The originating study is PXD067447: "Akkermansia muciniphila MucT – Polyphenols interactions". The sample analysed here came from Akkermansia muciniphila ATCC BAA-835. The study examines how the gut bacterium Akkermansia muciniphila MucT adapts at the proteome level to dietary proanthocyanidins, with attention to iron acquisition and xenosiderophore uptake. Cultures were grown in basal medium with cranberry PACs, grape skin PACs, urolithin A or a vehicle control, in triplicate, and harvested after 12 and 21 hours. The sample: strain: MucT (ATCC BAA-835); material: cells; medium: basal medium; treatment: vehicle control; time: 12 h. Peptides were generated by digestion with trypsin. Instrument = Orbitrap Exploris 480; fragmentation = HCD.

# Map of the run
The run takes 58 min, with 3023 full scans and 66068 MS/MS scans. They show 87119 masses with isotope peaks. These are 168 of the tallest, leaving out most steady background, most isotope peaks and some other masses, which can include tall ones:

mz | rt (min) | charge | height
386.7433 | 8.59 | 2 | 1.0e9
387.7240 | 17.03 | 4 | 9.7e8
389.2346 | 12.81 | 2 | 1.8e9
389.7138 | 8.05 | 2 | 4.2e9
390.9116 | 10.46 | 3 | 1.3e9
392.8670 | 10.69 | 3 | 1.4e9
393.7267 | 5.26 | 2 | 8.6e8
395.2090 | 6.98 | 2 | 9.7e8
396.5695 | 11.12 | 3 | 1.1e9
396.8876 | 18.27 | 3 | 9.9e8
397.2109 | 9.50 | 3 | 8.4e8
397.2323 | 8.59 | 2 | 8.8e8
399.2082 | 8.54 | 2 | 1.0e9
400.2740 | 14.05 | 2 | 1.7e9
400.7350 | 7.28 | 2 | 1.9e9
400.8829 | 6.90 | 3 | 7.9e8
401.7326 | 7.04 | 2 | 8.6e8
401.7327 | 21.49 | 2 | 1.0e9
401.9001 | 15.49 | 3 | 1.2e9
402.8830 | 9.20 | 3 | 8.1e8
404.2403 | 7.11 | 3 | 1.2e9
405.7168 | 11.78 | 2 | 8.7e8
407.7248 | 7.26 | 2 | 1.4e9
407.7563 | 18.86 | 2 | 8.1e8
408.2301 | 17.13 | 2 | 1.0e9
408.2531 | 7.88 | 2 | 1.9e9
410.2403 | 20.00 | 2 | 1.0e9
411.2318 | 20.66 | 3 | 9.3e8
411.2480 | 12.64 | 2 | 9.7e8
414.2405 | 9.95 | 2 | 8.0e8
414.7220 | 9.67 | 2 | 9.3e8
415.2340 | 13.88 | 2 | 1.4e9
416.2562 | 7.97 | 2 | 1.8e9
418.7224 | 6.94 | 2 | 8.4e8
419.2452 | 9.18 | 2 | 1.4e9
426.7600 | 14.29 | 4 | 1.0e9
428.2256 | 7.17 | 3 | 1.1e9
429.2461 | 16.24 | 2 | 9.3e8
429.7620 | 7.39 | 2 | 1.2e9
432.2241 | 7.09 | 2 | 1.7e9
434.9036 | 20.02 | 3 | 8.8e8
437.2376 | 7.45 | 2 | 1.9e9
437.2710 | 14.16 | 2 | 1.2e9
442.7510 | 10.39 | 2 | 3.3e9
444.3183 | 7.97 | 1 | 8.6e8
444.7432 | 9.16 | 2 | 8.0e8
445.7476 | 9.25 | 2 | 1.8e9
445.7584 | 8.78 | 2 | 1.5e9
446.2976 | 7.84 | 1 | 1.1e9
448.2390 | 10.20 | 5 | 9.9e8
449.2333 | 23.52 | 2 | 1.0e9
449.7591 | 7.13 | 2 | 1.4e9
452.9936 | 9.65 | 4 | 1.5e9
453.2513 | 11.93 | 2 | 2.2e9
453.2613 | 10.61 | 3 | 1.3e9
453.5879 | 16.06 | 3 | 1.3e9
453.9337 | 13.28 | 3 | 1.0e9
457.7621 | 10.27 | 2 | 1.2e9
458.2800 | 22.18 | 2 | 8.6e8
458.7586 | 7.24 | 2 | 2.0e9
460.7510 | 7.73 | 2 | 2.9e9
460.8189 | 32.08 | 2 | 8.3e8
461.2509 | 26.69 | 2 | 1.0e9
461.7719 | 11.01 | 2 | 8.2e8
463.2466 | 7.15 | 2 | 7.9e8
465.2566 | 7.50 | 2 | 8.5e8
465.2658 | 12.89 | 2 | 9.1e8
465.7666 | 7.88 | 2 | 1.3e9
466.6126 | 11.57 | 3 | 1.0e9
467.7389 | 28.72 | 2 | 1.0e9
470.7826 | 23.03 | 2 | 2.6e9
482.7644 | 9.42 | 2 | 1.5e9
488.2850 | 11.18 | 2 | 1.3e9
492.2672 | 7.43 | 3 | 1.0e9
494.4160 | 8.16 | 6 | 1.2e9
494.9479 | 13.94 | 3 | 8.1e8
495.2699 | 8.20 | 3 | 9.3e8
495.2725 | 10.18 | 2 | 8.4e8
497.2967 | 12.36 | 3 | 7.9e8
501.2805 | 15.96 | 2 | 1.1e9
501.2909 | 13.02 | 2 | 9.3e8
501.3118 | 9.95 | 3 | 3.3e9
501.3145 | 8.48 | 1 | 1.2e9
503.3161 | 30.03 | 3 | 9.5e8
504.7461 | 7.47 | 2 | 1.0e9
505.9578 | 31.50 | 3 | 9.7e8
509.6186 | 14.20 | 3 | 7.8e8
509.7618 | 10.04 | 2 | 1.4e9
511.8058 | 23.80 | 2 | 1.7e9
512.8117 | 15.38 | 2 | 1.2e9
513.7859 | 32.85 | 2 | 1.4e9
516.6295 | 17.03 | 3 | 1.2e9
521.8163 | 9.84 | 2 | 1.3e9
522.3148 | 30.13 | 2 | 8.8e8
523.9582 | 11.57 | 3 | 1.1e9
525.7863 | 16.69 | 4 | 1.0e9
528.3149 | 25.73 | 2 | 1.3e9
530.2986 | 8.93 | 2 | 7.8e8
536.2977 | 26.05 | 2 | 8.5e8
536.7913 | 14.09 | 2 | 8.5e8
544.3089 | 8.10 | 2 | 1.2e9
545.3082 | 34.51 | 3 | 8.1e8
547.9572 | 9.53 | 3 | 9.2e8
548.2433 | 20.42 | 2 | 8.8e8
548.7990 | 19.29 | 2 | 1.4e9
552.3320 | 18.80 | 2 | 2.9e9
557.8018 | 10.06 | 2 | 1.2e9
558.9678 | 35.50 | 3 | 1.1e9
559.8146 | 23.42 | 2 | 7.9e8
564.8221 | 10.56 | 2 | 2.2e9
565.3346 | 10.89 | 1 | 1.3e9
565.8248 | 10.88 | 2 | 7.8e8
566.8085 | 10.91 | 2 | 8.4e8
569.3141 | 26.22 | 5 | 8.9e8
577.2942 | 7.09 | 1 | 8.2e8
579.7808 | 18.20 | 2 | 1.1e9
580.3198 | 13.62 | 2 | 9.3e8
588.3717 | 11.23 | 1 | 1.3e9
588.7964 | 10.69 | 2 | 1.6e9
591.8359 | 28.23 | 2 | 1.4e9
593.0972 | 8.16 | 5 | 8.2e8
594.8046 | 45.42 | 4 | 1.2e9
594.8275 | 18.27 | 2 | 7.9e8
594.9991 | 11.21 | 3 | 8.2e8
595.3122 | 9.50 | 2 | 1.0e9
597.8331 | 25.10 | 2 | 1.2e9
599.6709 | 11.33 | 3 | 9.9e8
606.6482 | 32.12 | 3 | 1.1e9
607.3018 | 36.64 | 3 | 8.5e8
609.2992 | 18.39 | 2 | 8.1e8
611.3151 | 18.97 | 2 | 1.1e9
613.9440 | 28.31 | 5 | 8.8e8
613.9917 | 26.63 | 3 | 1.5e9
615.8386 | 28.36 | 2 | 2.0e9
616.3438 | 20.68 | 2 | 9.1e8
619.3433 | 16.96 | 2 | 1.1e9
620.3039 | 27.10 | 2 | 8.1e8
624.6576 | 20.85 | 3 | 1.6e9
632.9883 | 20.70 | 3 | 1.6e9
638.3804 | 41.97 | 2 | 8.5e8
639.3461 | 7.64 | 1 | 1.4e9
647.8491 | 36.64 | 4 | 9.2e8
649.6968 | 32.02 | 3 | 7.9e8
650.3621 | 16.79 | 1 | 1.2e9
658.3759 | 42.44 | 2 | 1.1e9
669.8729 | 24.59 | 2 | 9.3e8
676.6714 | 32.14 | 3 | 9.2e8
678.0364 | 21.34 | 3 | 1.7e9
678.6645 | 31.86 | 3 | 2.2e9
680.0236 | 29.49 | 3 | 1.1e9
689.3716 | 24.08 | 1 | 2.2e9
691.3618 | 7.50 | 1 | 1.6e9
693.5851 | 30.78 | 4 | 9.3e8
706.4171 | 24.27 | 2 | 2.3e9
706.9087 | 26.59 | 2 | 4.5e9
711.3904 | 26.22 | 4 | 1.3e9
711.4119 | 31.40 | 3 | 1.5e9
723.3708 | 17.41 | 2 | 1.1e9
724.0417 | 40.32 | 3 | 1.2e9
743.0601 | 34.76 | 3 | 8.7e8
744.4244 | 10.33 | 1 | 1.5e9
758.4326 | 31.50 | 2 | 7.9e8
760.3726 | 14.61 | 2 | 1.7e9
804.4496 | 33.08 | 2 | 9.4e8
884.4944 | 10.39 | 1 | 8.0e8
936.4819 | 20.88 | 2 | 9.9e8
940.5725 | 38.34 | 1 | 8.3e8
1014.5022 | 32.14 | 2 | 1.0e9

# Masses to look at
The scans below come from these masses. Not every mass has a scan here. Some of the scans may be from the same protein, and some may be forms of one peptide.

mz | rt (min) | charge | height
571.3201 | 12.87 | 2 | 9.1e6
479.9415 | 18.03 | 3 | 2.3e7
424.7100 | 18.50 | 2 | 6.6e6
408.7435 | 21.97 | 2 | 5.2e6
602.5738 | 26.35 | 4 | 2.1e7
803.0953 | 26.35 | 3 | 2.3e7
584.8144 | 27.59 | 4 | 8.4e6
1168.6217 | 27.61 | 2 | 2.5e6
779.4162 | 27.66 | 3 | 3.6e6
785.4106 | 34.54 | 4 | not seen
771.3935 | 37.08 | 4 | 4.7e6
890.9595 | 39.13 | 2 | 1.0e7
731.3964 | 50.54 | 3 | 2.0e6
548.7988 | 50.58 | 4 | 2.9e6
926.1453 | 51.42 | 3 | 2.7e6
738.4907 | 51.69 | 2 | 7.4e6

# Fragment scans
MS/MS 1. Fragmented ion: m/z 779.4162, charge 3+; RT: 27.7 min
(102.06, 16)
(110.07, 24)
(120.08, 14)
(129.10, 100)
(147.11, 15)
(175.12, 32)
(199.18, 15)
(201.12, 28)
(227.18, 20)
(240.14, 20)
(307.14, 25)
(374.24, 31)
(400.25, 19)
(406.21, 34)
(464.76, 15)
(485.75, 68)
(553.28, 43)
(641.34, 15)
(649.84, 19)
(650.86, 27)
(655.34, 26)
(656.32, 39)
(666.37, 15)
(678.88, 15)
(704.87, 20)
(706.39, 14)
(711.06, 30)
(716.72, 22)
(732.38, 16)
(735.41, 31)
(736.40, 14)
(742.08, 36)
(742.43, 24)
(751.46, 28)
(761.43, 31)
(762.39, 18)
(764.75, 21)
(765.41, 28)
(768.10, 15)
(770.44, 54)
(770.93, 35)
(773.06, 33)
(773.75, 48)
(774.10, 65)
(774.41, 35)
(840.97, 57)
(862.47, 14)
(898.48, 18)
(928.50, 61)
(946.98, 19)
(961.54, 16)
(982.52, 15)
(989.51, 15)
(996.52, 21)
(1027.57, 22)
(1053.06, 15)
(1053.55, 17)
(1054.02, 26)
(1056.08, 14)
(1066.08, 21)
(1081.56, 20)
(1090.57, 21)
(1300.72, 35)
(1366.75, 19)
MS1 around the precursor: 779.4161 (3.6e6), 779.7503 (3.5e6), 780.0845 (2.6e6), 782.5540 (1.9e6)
Best hit: GMPVRDTGRPIEVPVGQCVLGR (0.90)
Source protein: ATP synthase subunit beta (atpD, B2UNX4)
Peaks accounted for: [(175.12, "y1"), (732.38, "y7"), (928.50, "y9"), (464.76, "y9++"), (1027.57, "y10"), (1366.75, "y13"), (840.97, "y16++"), (898.48, "y17++"), (716.72, "y20+++"), (656.32, "b6"), (485.75, "b9++"), (655.34, "b12++"), (704.87, "b13++"), (946.98, "b18++"), (996.52, "b19++"), (1053.06, "b20++"), (1081.56, "b21++"), (1066.08, "y20-NH3++"), (102.06, "imm. E")]

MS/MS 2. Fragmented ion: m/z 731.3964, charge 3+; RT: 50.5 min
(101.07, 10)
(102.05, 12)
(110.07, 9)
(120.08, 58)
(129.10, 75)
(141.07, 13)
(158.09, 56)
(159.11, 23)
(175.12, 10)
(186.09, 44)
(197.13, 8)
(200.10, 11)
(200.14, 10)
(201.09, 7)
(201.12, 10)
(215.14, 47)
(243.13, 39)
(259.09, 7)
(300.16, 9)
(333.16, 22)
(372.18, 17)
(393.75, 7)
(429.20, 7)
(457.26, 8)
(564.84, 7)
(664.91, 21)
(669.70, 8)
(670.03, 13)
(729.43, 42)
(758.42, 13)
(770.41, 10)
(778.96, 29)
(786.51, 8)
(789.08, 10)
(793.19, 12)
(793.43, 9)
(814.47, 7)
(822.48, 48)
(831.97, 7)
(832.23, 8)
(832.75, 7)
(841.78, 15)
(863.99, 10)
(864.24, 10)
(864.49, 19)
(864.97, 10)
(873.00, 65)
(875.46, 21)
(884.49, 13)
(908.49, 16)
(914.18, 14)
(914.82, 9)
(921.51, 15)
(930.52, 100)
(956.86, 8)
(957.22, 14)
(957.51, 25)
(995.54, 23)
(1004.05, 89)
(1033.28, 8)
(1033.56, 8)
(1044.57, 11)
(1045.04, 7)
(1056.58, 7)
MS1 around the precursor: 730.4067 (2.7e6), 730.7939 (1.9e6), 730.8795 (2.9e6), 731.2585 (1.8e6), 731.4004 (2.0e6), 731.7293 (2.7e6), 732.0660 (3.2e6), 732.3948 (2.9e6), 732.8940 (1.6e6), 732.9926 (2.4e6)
Best hit: NAFDTSVETVVKDSLRALAR (0.99)
Source protein: Short-chain dehydrogenase/reductase SDR (Amuc_0363, B2UMZ6)
Peaks accounted for: [(175.12, "y1"), (393.75, "y7++"), (564.84, "y10++"), (664.91, "y12++"), (729.43, "y13++"), (778.96, "y14++"), (822.48, "y15++"), (873.00, "y16++"), (930.52, "y17++"), (1004.05, "y18++"), (669.70, "y18+++"), (186.09, "b2"), (333.16, "b3"), (884.49, "y8-NH3"), (863.99, "y16-H2O++"), (864.49, "y16-NH3++"), (921.51, "y17-H2O++"), (995.54, "y18-NH3++"), (158.09, "a2"), (201.12, "internal-TV"), (102.05, "imm. E"), (120.08, "imm. F")]

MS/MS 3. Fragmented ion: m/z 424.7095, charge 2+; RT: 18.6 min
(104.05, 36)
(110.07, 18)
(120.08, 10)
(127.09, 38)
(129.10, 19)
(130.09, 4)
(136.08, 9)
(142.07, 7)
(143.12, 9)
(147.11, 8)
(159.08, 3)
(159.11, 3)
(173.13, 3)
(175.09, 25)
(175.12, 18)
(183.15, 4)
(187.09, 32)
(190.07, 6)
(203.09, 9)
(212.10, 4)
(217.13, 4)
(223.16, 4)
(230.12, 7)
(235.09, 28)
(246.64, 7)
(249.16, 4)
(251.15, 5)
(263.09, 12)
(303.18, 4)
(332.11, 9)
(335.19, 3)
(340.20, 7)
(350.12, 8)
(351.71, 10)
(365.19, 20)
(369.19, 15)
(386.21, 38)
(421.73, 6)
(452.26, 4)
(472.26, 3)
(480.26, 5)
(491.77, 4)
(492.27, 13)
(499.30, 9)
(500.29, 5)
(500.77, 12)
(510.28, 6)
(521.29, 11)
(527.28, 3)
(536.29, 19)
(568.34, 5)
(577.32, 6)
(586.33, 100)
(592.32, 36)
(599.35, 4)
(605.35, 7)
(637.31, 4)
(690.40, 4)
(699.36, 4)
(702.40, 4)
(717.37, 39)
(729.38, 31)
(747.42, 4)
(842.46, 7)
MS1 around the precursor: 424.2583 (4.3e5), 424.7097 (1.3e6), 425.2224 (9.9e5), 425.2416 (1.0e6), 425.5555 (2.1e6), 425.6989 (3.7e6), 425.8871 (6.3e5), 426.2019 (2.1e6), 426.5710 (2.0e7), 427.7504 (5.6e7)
Best hit: MMSIPNR (0.99)
Source protein: Phosphatidate cytidylyltransferase (CXU09_01405, A0AAP8NN21)
Peaks accounted for: [(175.12, "y1"), (386.21, "y3"), (499.30, "y4"), (586.33, "y5"), (717.37, "y6"), (263.09, "b2"), (350.12, "b3"), (369.19, "y3-NH3"), (699.36, "y6-H2O"), (332.11, "b3-H2O"), (235.09, "a2"), (104.05, "imm. M")]
Probable co-eluting peptide: AMAGTLHAQFAR (3+), giving b2 203.09, y4 521.29, y5 592.32, y6 729.38, y7 842.46

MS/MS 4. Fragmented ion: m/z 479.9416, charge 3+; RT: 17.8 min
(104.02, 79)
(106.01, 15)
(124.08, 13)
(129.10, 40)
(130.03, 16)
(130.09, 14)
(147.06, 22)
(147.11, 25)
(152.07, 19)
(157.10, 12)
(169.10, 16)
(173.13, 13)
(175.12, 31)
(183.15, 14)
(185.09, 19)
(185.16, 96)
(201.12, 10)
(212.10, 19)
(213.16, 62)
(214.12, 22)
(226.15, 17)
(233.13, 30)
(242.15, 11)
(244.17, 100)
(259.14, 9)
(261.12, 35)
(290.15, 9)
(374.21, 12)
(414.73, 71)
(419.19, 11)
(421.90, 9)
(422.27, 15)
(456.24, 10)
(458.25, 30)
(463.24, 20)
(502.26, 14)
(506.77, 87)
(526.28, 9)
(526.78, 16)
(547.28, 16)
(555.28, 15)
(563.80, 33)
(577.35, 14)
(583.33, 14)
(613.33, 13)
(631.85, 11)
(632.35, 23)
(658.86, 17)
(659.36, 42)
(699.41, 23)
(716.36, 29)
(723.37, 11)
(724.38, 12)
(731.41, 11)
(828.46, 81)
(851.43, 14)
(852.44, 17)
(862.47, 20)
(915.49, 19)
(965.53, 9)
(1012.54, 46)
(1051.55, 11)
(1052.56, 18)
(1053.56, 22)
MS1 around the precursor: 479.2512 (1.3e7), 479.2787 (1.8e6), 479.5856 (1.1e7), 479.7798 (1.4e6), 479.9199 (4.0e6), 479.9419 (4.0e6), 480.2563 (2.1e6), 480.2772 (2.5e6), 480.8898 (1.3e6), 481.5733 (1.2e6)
Best hit: VLVNPSPALKEDR (0.99)
Source protein: HAD-superfamily subfamily IB hydrolase, TIGR01490 (Amuc_0436, B2UNG2)
Peaks accounted for: [(175.12, "y1"), (290.15, "y2"), (419.19, "y3"), (547.28, "y4"), (731.41, "y6"), (828.46, "y7"), (414.73, "y7++"), (915.49, "y8"), (458.25, "y8++"), (1012.54, "y9"), (506.77, "y9++"), (563.80, "y10++"), (613.33, "y11++"), (213.16, "b2"), (632.35, "b12++"), (555.28, "y10-NH3++"), (185.16, "a2"), (157.10, "internal-PS-CO"), (169.10, "internal-PA"), (185.09, "internal-PS"), (212.10, "internal-NP"), (214.12, "internal-VN")]

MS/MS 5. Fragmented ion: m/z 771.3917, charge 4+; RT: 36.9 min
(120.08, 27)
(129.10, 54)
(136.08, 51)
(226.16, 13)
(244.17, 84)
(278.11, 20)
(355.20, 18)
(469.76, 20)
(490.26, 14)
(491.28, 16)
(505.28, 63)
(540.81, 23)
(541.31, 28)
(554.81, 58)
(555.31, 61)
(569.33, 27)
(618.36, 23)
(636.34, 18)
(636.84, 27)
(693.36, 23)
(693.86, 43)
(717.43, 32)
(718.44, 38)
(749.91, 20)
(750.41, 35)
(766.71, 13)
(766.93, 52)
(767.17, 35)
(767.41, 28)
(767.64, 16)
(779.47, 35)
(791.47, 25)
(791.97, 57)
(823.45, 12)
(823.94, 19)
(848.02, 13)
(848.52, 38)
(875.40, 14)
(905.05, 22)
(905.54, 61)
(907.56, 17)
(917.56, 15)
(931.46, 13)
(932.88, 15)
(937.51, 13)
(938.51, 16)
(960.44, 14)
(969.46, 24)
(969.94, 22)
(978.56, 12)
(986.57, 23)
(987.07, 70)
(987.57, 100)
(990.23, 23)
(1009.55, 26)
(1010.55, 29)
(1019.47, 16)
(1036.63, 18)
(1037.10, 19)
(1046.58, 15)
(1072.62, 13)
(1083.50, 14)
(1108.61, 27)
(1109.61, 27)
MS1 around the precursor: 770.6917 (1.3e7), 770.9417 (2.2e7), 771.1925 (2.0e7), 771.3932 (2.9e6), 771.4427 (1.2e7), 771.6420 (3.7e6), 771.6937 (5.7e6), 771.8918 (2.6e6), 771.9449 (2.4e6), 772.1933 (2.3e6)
Best hit: RPGFTGNMMPGRNAFDTSVETVVKDSLR (0.90)
Source protein: Short-chain dehydrogenase/reductase SDR (Amuc_0363, B2UMZ6)
Peaks accounted for: [(490.26, "y4"), (618.36, "y5"), (717.43, "y6"), (1046.58, "y9"), (875.40, "b16++"), (969.46, "b18++"), (1083.50, "b20++"), (960.44, "b18-H2O++"), (120.08, "imm. F")]
Probable co-eluting peptide: LGDKRPAAEAVYNLFINATKKPLPVEPK (4+), giving y2 244.17, y5 569.33, y7 779.47, y8 907.56, b9 938.51, b10 1009.55, b11 1108.61

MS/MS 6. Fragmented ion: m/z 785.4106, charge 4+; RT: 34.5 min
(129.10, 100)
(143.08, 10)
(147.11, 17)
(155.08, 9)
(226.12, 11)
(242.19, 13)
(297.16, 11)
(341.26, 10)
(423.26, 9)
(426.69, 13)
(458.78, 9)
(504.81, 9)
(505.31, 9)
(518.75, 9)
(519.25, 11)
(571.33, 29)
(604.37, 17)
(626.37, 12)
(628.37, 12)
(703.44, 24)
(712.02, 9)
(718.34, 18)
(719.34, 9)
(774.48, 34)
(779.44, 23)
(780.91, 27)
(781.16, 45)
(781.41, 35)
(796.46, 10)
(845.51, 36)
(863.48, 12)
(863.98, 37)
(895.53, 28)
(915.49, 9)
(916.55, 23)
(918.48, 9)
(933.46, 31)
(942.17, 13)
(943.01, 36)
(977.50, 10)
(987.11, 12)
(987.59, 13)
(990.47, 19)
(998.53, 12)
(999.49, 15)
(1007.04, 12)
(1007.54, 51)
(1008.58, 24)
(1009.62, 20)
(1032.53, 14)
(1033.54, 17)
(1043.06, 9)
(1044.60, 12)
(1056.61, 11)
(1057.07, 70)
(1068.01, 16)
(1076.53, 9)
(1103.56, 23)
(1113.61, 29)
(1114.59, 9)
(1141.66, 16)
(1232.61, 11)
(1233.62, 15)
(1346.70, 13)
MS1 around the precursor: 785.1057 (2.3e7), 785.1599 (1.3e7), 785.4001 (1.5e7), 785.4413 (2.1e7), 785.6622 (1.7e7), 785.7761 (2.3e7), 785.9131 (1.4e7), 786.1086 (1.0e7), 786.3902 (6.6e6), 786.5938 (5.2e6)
Best hit: unassigned
Seems to contain ions of: KLVEGTPAVILEAVSKDEANAAK (3+), giving y1 147.11, b2 242.19, b3 341.26, b6 628.37, b8 796.46, b9 895.53, y9 933.46, y10 1032.53, y12 1232.61

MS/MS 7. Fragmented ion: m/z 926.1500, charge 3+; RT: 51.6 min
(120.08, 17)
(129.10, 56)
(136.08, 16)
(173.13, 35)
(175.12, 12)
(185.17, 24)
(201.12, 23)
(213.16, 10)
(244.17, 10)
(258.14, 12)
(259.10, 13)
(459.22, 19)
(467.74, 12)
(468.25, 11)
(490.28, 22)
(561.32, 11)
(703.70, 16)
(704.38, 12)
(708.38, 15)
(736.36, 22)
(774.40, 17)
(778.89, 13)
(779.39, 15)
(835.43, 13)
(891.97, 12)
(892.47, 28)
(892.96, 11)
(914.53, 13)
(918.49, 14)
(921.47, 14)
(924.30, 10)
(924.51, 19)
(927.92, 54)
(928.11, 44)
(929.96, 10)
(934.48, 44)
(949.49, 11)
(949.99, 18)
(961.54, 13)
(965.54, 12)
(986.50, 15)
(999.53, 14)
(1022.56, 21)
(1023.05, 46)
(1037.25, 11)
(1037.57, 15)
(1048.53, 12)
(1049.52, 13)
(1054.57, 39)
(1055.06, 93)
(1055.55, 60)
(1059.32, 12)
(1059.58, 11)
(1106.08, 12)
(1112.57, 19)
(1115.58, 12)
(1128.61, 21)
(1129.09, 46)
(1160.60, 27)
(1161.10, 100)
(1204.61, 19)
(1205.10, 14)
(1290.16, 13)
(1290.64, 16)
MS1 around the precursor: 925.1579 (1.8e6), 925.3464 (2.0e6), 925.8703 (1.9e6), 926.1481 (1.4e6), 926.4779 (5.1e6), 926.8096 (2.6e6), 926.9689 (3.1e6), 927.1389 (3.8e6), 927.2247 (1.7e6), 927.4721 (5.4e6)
Best hit: unidentified
Seems to contain ions of: TDSRYLPEDYLGKVYGIVGTVAEQNPEFAPFAR (4+), giving y1 175.12, y4 490.28, y5 561.32, y6 708.38, b6 736.36, y8 934.48

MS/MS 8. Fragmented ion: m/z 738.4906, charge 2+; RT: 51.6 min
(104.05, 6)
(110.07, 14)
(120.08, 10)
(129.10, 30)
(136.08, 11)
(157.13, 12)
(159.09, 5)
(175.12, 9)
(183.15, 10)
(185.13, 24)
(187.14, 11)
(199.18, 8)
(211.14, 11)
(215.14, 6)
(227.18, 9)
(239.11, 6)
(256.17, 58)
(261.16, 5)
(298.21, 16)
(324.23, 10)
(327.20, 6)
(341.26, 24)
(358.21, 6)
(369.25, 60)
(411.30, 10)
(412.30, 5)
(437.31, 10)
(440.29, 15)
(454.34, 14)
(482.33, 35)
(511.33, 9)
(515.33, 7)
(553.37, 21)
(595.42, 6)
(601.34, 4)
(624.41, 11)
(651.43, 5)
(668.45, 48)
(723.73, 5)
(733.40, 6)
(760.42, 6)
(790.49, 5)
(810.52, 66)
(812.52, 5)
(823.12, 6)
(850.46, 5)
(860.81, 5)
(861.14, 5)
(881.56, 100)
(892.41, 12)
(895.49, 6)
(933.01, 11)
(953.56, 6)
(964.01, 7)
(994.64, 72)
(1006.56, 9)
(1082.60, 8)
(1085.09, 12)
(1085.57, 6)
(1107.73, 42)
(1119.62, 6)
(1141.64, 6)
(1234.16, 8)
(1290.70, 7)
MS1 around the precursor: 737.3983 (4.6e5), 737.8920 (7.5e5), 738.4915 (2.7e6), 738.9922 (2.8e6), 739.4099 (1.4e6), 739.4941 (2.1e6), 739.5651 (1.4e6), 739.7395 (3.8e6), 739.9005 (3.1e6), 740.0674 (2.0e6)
Best hit: LAAILLAAAPLGLIR (0.99)
Source protein: Short-chain dehydrogenase/reductase SDR (Amuc_0363, B2UMZ6)
Peaks accounted for: [(175.12, "y1"), (668.45, "y6"), (810.52, "y8"), (881.56, "y9"), (994.64, "y10"), (1107.73, "y11"), (185.13, "b2"), (256.17, "b3"), (369.25, "b4"), (482.33, "b5"), (595.42, "b6"), (651.43, "y6-NH3"), (157.13, "a2"), (341.26, "a4"), (454.34, "a5"), (183.15, "internal-PL-CO"), (199.18, "internal-IL-CO"), (211.14, "internal-PL"), (227.18, "internal-IL"), (298.21, "internal-AIL"), (327.20, "internal-LAAA"), (411.30, "internal-AILL")]
Probable co-eluting peptide: HTLPEGLATTLEYFKGILGR (3+), giving b2 239.11, y5 515.33, y7 790.49, y8 953.56, y9 1082.60

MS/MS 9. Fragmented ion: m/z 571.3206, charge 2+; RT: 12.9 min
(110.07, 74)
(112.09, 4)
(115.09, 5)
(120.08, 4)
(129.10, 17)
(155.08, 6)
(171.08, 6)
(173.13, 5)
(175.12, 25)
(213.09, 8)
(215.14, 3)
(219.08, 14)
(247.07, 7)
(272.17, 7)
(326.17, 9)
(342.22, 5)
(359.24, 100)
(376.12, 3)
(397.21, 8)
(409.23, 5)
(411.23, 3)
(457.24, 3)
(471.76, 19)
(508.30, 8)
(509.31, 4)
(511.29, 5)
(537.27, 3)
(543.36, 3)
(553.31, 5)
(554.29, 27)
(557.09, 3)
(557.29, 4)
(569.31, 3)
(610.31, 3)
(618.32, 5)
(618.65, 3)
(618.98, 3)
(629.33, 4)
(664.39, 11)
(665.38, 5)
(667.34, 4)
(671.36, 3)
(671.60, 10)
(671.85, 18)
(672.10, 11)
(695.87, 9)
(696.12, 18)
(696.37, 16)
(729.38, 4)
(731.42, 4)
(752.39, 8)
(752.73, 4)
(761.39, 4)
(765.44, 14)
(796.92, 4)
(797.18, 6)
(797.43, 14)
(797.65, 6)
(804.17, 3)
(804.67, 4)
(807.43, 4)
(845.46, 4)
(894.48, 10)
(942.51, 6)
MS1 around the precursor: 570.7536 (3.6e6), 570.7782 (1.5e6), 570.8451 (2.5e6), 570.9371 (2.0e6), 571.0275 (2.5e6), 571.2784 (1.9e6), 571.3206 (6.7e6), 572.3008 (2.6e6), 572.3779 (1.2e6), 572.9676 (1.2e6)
Best hit: unknown
Seems to contain ions of: DMETGVVHPR (2+), giving y1 175.12, b2 247.07, y2 272.17, b3 376.12, y3 409.23, y4 508.30, y6 664.39, y7 765.44, y8 894.48

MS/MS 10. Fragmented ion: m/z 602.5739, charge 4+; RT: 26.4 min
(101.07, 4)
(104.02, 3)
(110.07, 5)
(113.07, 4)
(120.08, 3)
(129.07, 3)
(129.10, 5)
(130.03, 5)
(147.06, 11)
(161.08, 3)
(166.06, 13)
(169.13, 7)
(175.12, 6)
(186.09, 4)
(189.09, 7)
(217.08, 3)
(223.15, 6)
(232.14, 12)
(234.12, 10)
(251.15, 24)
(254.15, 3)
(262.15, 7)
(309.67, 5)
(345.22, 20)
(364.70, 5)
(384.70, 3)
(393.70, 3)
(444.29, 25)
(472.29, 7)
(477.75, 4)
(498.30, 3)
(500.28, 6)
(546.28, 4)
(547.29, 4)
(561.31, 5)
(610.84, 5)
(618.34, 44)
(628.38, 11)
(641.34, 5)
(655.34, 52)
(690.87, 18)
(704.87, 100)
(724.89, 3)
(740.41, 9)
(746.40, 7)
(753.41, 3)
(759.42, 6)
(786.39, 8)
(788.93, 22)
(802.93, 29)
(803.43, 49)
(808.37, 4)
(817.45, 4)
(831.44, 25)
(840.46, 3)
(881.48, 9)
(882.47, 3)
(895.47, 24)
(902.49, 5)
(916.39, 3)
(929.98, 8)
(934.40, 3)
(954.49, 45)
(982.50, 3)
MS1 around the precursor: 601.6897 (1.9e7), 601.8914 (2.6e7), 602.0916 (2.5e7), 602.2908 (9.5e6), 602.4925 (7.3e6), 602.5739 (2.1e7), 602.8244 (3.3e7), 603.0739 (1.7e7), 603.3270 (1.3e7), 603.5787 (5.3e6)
Relative to scan 1, the neutral mass is about 71.04 Da heavier. The peaks in common include that scan's b12++, b13++ and y1. Shifted by that mass, divided by the ion's charge: that scan's b18++ to 982.50, y7 to 803.43, y9++ to 500.28, y20+++ to 740.41.
Best hit: GMPVRDTGRPIEVPVGQC(+71.04)VLGR (0.90)
Source protein: ATP synthase subunit beta (atpD, B2UNX4)
Peaks accounted for: [(175.12, "y1"), (232.14, "y2"), (345.22, "y3"), (444.29, "y4"), (618.34, "y5"), (309.67, "y5++"), (746.40, "y6"), (803.43, "y7"), (902.49, "y8"), (500.28, "y9++"), (740.41, "y20+++"), (655.34, "b12++"), (704.87, "b13++"), (753.41, "b14++"), (802.93, "b15++"), (831.44, "b16++"), (895.47, "b17++"), (982.50, "b18++"), (786.39, "y7-NH3"), (393.70, "y7-NH3++"), (788.93, "y14-NH3++"), (817.45, "y15-NH3++"), (161.08, "a2"), (186.09, "internal-GQ"), (189.09, "internal-DT-CO"), (217.08, "internal-DT"), (254.15, "internal-PVG"), (101.07, "imm. Q")]

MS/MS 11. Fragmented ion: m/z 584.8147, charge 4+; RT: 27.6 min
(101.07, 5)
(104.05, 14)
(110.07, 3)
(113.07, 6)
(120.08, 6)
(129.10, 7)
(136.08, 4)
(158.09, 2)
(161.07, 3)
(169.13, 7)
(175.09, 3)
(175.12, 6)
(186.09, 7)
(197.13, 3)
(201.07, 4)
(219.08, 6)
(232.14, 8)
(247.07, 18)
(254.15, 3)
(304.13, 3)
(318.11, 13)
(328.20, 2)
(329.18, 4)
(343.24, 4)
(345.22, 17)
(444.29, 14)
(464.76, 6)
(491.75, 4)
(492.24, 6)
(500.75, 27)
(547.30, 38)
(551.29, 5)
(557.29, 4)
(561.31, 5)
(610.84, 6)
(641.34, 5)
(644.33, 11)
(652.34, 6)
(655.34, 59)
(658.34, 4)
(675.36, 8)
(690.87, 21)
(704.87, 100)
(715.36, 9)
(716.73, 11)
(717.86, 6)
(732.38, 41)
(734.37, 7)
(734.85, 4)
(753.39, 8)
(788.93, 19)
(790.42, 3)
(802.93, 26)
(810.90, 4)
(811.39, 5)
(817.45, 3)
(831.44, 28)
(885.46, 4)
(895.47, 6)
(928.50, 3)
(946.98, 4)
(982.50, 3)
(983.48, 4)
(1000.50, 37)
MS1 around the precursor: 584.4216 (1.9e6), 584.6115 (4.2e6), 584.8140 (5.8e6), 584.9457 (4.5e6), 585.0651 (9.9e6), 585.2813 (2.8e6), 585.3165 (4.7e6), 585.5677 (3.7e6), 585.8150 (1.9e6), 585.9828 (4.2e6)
The same neutral mass as scan 1, at another charge and at about the same time. Shared peaks include scan 1's b12++, b13++, b18++, y1, y7, y9, y9++ and y20+++.
Best hit: GMPVRDTGRPIEVPVGQCVLGR (0.99)
Source protein: ATP synthase subunit beta (atpD, B2UNX4)
Peaks accounted for: [(175.12, "y1"), (232.14, "y2"), (345.22, "y3"), (444.29, "y4"), (547.30, "y5"), (675.36, "y6"), (732.38, "y7"), (831.44, "y8"), (928.50, "y9"), (464.76, "y9++"), (716.73, "y20+++"), (655.34, "b12++"), (704.87, "b13++"), (802.93, "b15++"), (895.47, "b17++"), (946.98, "b18++"), (158.09, "y1-NH3"), (328.20, "y3-NH3"), (658.34, "y6-NH3"), (715.36, "y7-NH3"), (161.07, "a2"), (169.13, "internal-PV-CO"), (186.09, "internal-GQ"), (197.13, "internal-PV"), (254.15, "internal-PVG"), (101.07, "imm. Q"), (104.05, "imm. M")]

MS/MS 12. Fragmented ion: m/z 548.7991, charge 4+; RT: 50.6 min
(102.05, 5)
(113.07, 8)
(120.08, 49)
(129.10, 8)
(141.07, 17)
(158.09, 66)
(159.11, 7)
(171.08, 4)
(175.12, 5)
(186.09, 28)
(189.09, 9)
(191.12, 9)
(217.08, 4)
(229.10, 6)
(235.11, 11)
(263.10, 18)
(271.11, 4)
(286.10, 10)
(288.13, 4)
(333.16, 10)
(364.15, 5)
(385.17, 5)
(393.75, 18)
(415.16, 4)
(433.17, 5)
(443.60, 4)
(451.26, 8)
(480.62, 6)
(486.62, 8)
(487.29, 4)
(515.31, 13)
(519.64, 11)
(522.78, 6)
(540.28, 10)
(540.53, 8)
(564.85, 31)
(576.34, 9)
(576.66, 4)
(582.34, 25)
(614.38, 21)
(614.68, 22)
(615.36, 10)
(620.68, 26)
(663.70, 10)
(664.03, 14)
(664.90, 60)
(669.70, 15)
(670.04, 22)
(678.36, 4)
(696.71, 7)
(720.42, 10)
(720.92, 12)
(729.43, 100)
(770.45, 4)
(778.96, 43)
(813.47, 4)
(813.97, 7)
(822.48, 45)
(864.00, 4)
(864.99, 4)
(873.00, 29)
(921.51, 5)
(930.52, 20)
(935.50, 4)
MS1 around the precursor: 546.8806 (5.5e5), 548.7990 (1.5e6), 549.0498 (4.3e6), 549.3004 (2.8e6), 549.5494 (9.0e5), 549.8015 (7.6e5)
The same neutral mass as scan 2, in a different charge state and at about the same time. Recurring here: scan 2's y10++, y12++, y13++, y14++, y15++, y16++, y17++ and y18+++.
Best hit: NAFDTSVETVVKDSLRALAR (0.99)
Source protein: Short-chain dehydrogenase/reductase SDR (Amuc_0363, B2UMZ6)
Peaks accounted for: [(175.12, "y1"), (393.75, "y7++"), (451.26, "y8++"), (515.31, "y9++"), (564.85, "y10++"), (614.38, "y11++"), (664.90, "y12++"), (443.60, "y12+++"), (729.43, "y13++"), (486.62, "y13+++"), (778.96, "y14++"), (519.64, "y14+++"), (822.48, "y15++"), (873.00, "y16++"), (582.34, "y16+++"), (930.52, "y17++"), (620.68, "y17+++"), (669.70, "y18+++"), (186.09, "b2"), (333.16, "b3"), (720.42, "y13-H2O++"), (720.92, "y13-NH3++"), (770.45, "y14-NH3++"), (813.47, "y15-H2O++"), (864.00, "y16-H2O++"), (921.51, "y17-H2O++"), (158.09, "a2"), (171.08, "internal-TS-H2O"), (189.09, "internal-TS"), (217.08, "internal-DT"), (235.11, "internal-FD-CO"), (263.10, "internal-FD"), (364.15, "internal-FDT"), (102.05, "imm. E"), (120.08, "imm. F"), (670.04, "y18+++ isotope"), (813.97, "y15-H2O++ isotope")]

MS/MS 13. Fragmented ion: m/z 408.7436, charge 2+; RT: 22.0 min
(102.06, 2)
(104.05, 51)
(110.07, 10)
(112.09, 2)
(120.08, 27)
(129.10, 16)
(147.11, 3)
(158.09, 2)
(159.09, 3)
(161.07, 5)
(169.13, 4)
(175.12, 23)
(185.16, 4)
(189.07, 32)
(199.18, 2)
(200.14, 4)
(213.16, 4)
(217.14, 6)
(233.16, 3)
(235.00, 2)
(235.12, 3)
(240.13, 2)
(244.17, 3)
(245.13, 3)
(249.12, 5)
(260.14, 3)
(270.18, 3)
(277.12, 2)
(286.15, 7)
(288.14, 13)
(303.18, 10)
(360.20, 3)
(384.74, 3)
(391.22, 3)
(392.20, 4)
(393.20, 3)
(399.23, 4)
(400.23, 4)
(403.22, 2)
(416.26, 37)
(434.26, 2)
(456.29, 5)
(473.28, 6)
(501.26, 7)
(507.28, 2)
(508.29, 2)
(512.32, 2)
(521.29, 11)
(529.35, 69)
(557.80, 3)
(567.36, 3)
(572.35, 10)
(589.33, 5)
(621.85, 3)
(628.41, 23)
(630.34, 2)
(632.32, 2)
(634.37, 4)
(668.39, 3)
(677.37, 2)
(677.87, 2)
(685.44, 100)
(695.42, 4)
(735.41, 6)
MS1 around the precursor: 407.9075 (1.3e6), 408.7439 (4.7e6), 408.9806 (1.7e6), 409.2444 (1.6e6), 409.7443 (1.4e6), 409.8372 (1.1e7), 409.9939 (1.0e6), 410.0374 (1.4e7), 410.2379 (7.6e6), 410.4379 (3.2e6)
Best hit: MGVLLQR (0.99)
Source protein: Phosphatidate cytidylyltransferase (CXU09_01405, A0AAP8NN21)
Peaks accounted for: [(175.12, "y1"), (303.18, "y2"), (416.26, "y3"), (529.35, "y4"), (628.41, "y5"), (685.44, "y6"), (189.07, "b2"), (288.14, "b3"), (158.09, "y1-NH3"), (286.15, "y2-NH3"), (399.23, "y3-NH3"), (512.32, "y4-NH3"), (161.07, "a2"), (260.14, "a3"), (400.23, "prec-NH3++"), (185.16, "internal-VL-CO"), (213.16, "internal-VL"), (270.18, "internal-GVL"), (104.05, "imm. M"), (112.09, "imm. R-NH3")]

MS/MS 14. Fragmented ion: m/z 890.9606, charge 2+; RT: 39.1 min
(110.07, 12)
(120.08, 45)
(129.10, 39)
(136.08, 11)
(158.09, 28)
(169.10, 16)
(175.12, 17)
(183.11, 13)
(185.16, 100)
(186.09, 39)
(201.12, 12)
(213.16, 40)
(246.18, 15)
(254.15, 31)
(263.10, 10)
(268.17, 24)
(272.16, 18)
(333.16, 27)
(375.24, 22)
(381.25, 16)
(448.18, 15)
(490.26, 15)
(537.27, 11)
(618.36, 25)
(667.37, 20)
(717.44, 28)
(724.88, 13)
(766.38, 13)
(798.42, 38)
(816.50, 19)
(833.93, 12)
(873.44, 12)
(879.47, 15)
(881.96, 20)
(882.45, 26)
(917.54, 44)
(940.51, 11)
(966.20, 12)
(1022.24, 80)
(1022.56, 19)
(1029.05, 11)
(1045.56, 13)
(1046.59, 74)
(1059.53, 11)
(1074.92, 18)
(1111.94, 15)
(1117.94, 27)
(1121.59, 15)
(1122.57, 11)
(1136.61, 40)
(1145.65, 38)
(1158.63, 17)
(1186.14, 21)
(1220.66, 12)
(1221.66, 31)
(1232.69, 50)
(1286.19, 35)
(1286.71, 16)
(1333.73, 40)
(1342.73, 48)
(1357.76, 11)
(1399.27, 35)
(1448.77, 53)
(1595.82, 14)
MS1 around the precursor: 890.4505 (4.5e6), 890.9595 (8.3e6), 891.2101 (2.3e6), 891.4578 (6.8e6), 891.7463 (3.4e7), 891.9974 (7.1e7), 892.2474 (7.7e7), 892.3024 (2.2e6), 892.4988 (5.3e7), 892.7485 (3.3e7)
Relative to scan 12, the neutral mass is about 411.26 Da lighter. Recurring here: scan 12's b2, b3 and y1. Moved by the same mass, divided by the ion's charge: scan 12's y16++ to 667.37 (y12++ here), y17++ to 724.88 (y13++ here).
Best hit: NAFDTSVETVVKDSLR (0.99)
Source protein: Short-chain dehydrogenase/reductase SDR (Amuc_0363, B2UMZ6)
Peaks accounted for: [(175.12, "y1"), (375.24, "y3"), (490.26, "y4"), (618.36, "y5"), (816.50, "y7"), (917.54, "y8"), (1046.59, "y9"), (1145.65, "y10"), (1232.69, "y11"), (1333.73, "y12"), (667.37, "y12++"), (1448.77, "y13"), (724.88, "y13++"), (1595.82, "y14"), (798.42, "y14++"), (833.93, "y15++"), (186.09, "b2"), (333.16, "b3"), (448.18, "b4"), (158.09, "a2"), (881.96, "prec-H2O++"), (882.45, "prec-NH3++"), (183.11, "internal-TV-H2O"), (201.12, "internal-TV"), (263.10, "internal-FD"), (120.08, "imm. F")]

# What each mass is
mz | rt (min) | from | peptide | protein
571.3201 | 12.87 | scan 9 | unlabelled | -
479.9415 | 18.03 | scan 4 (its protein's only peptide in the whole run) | VLVNPSPALKEDR | HAD-superfamily subfamily IB hydrolase, TIGR01490 (B2UNG2) (rests on one peptide)
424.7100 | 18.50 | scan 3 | MMSIPNR | Phosphatidate cytidylyltransferase (A0AAP8NN21)
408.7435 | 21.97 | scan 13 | MGVLLQR | Phosphatidate cytidylyltransferase (A0AAP8NN21)
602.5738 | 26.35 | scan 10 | GMPVRDTGRPIEVPVGQC(+71.04)VLGR | atpD
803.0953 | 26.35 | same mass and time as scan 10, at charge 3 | GMPVRDTGRPIEVPVGQC(+71.04)VLGR | atpD
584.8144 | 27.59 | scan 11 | GMPVRDTGRPIEVPVGQCVLGR | atpD
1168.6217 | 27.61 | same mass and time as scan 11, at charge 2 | GMPVRDTGRPIEVPVGQCVLGR | atpD
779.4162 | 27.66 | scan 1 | GMPVRDTGRPIEVPVGQCVLGR | atpD
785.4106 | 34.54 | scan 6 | unlabelled | -
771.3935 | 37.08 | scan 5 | RPGFTGNMMPGRNAFDTSVETVVKDSLR | Short-chain dehydrogenase/reductase SDR (B2UMZ6)
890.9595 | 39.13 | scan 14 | NAFDTSVETVVKDSLR | Short-chain dehydrogenase/reductase SDR (B2UMZ6)
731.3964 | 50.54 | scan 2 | NAFDTSVETVVKDSLRALAR | Short-chain dehydrogenase/reductase SDR (B2UMZ6)
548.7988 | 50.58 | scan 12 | NAFDTSVETVVKDSLRALAR | Short-chain dehydrogenase/reductase SDR (B2UMZ6)
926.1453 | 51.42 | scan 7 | unlabelled | -
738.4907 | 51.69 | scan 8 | LAAILLAAAPLGLIR | Short-chain dehydrogenase/reductase SDR (B2UMZ6)

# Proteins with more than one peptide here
- Scans 2, 5, 8, 12 and 14: 4 peptides of Short-chain dehydrogenase/reductase SDR (Amuc_0363, B2UMZ6). These scans cover residues 201-232 and 245-259 of its 281 residues.
- Scans 3 and 13: 2 peptides of Phosphatidate cytidylyltransferase (CXU09_01405, A0AAP8NN21). These scans cover residues 1-7 and 16-22 of its 321 residues.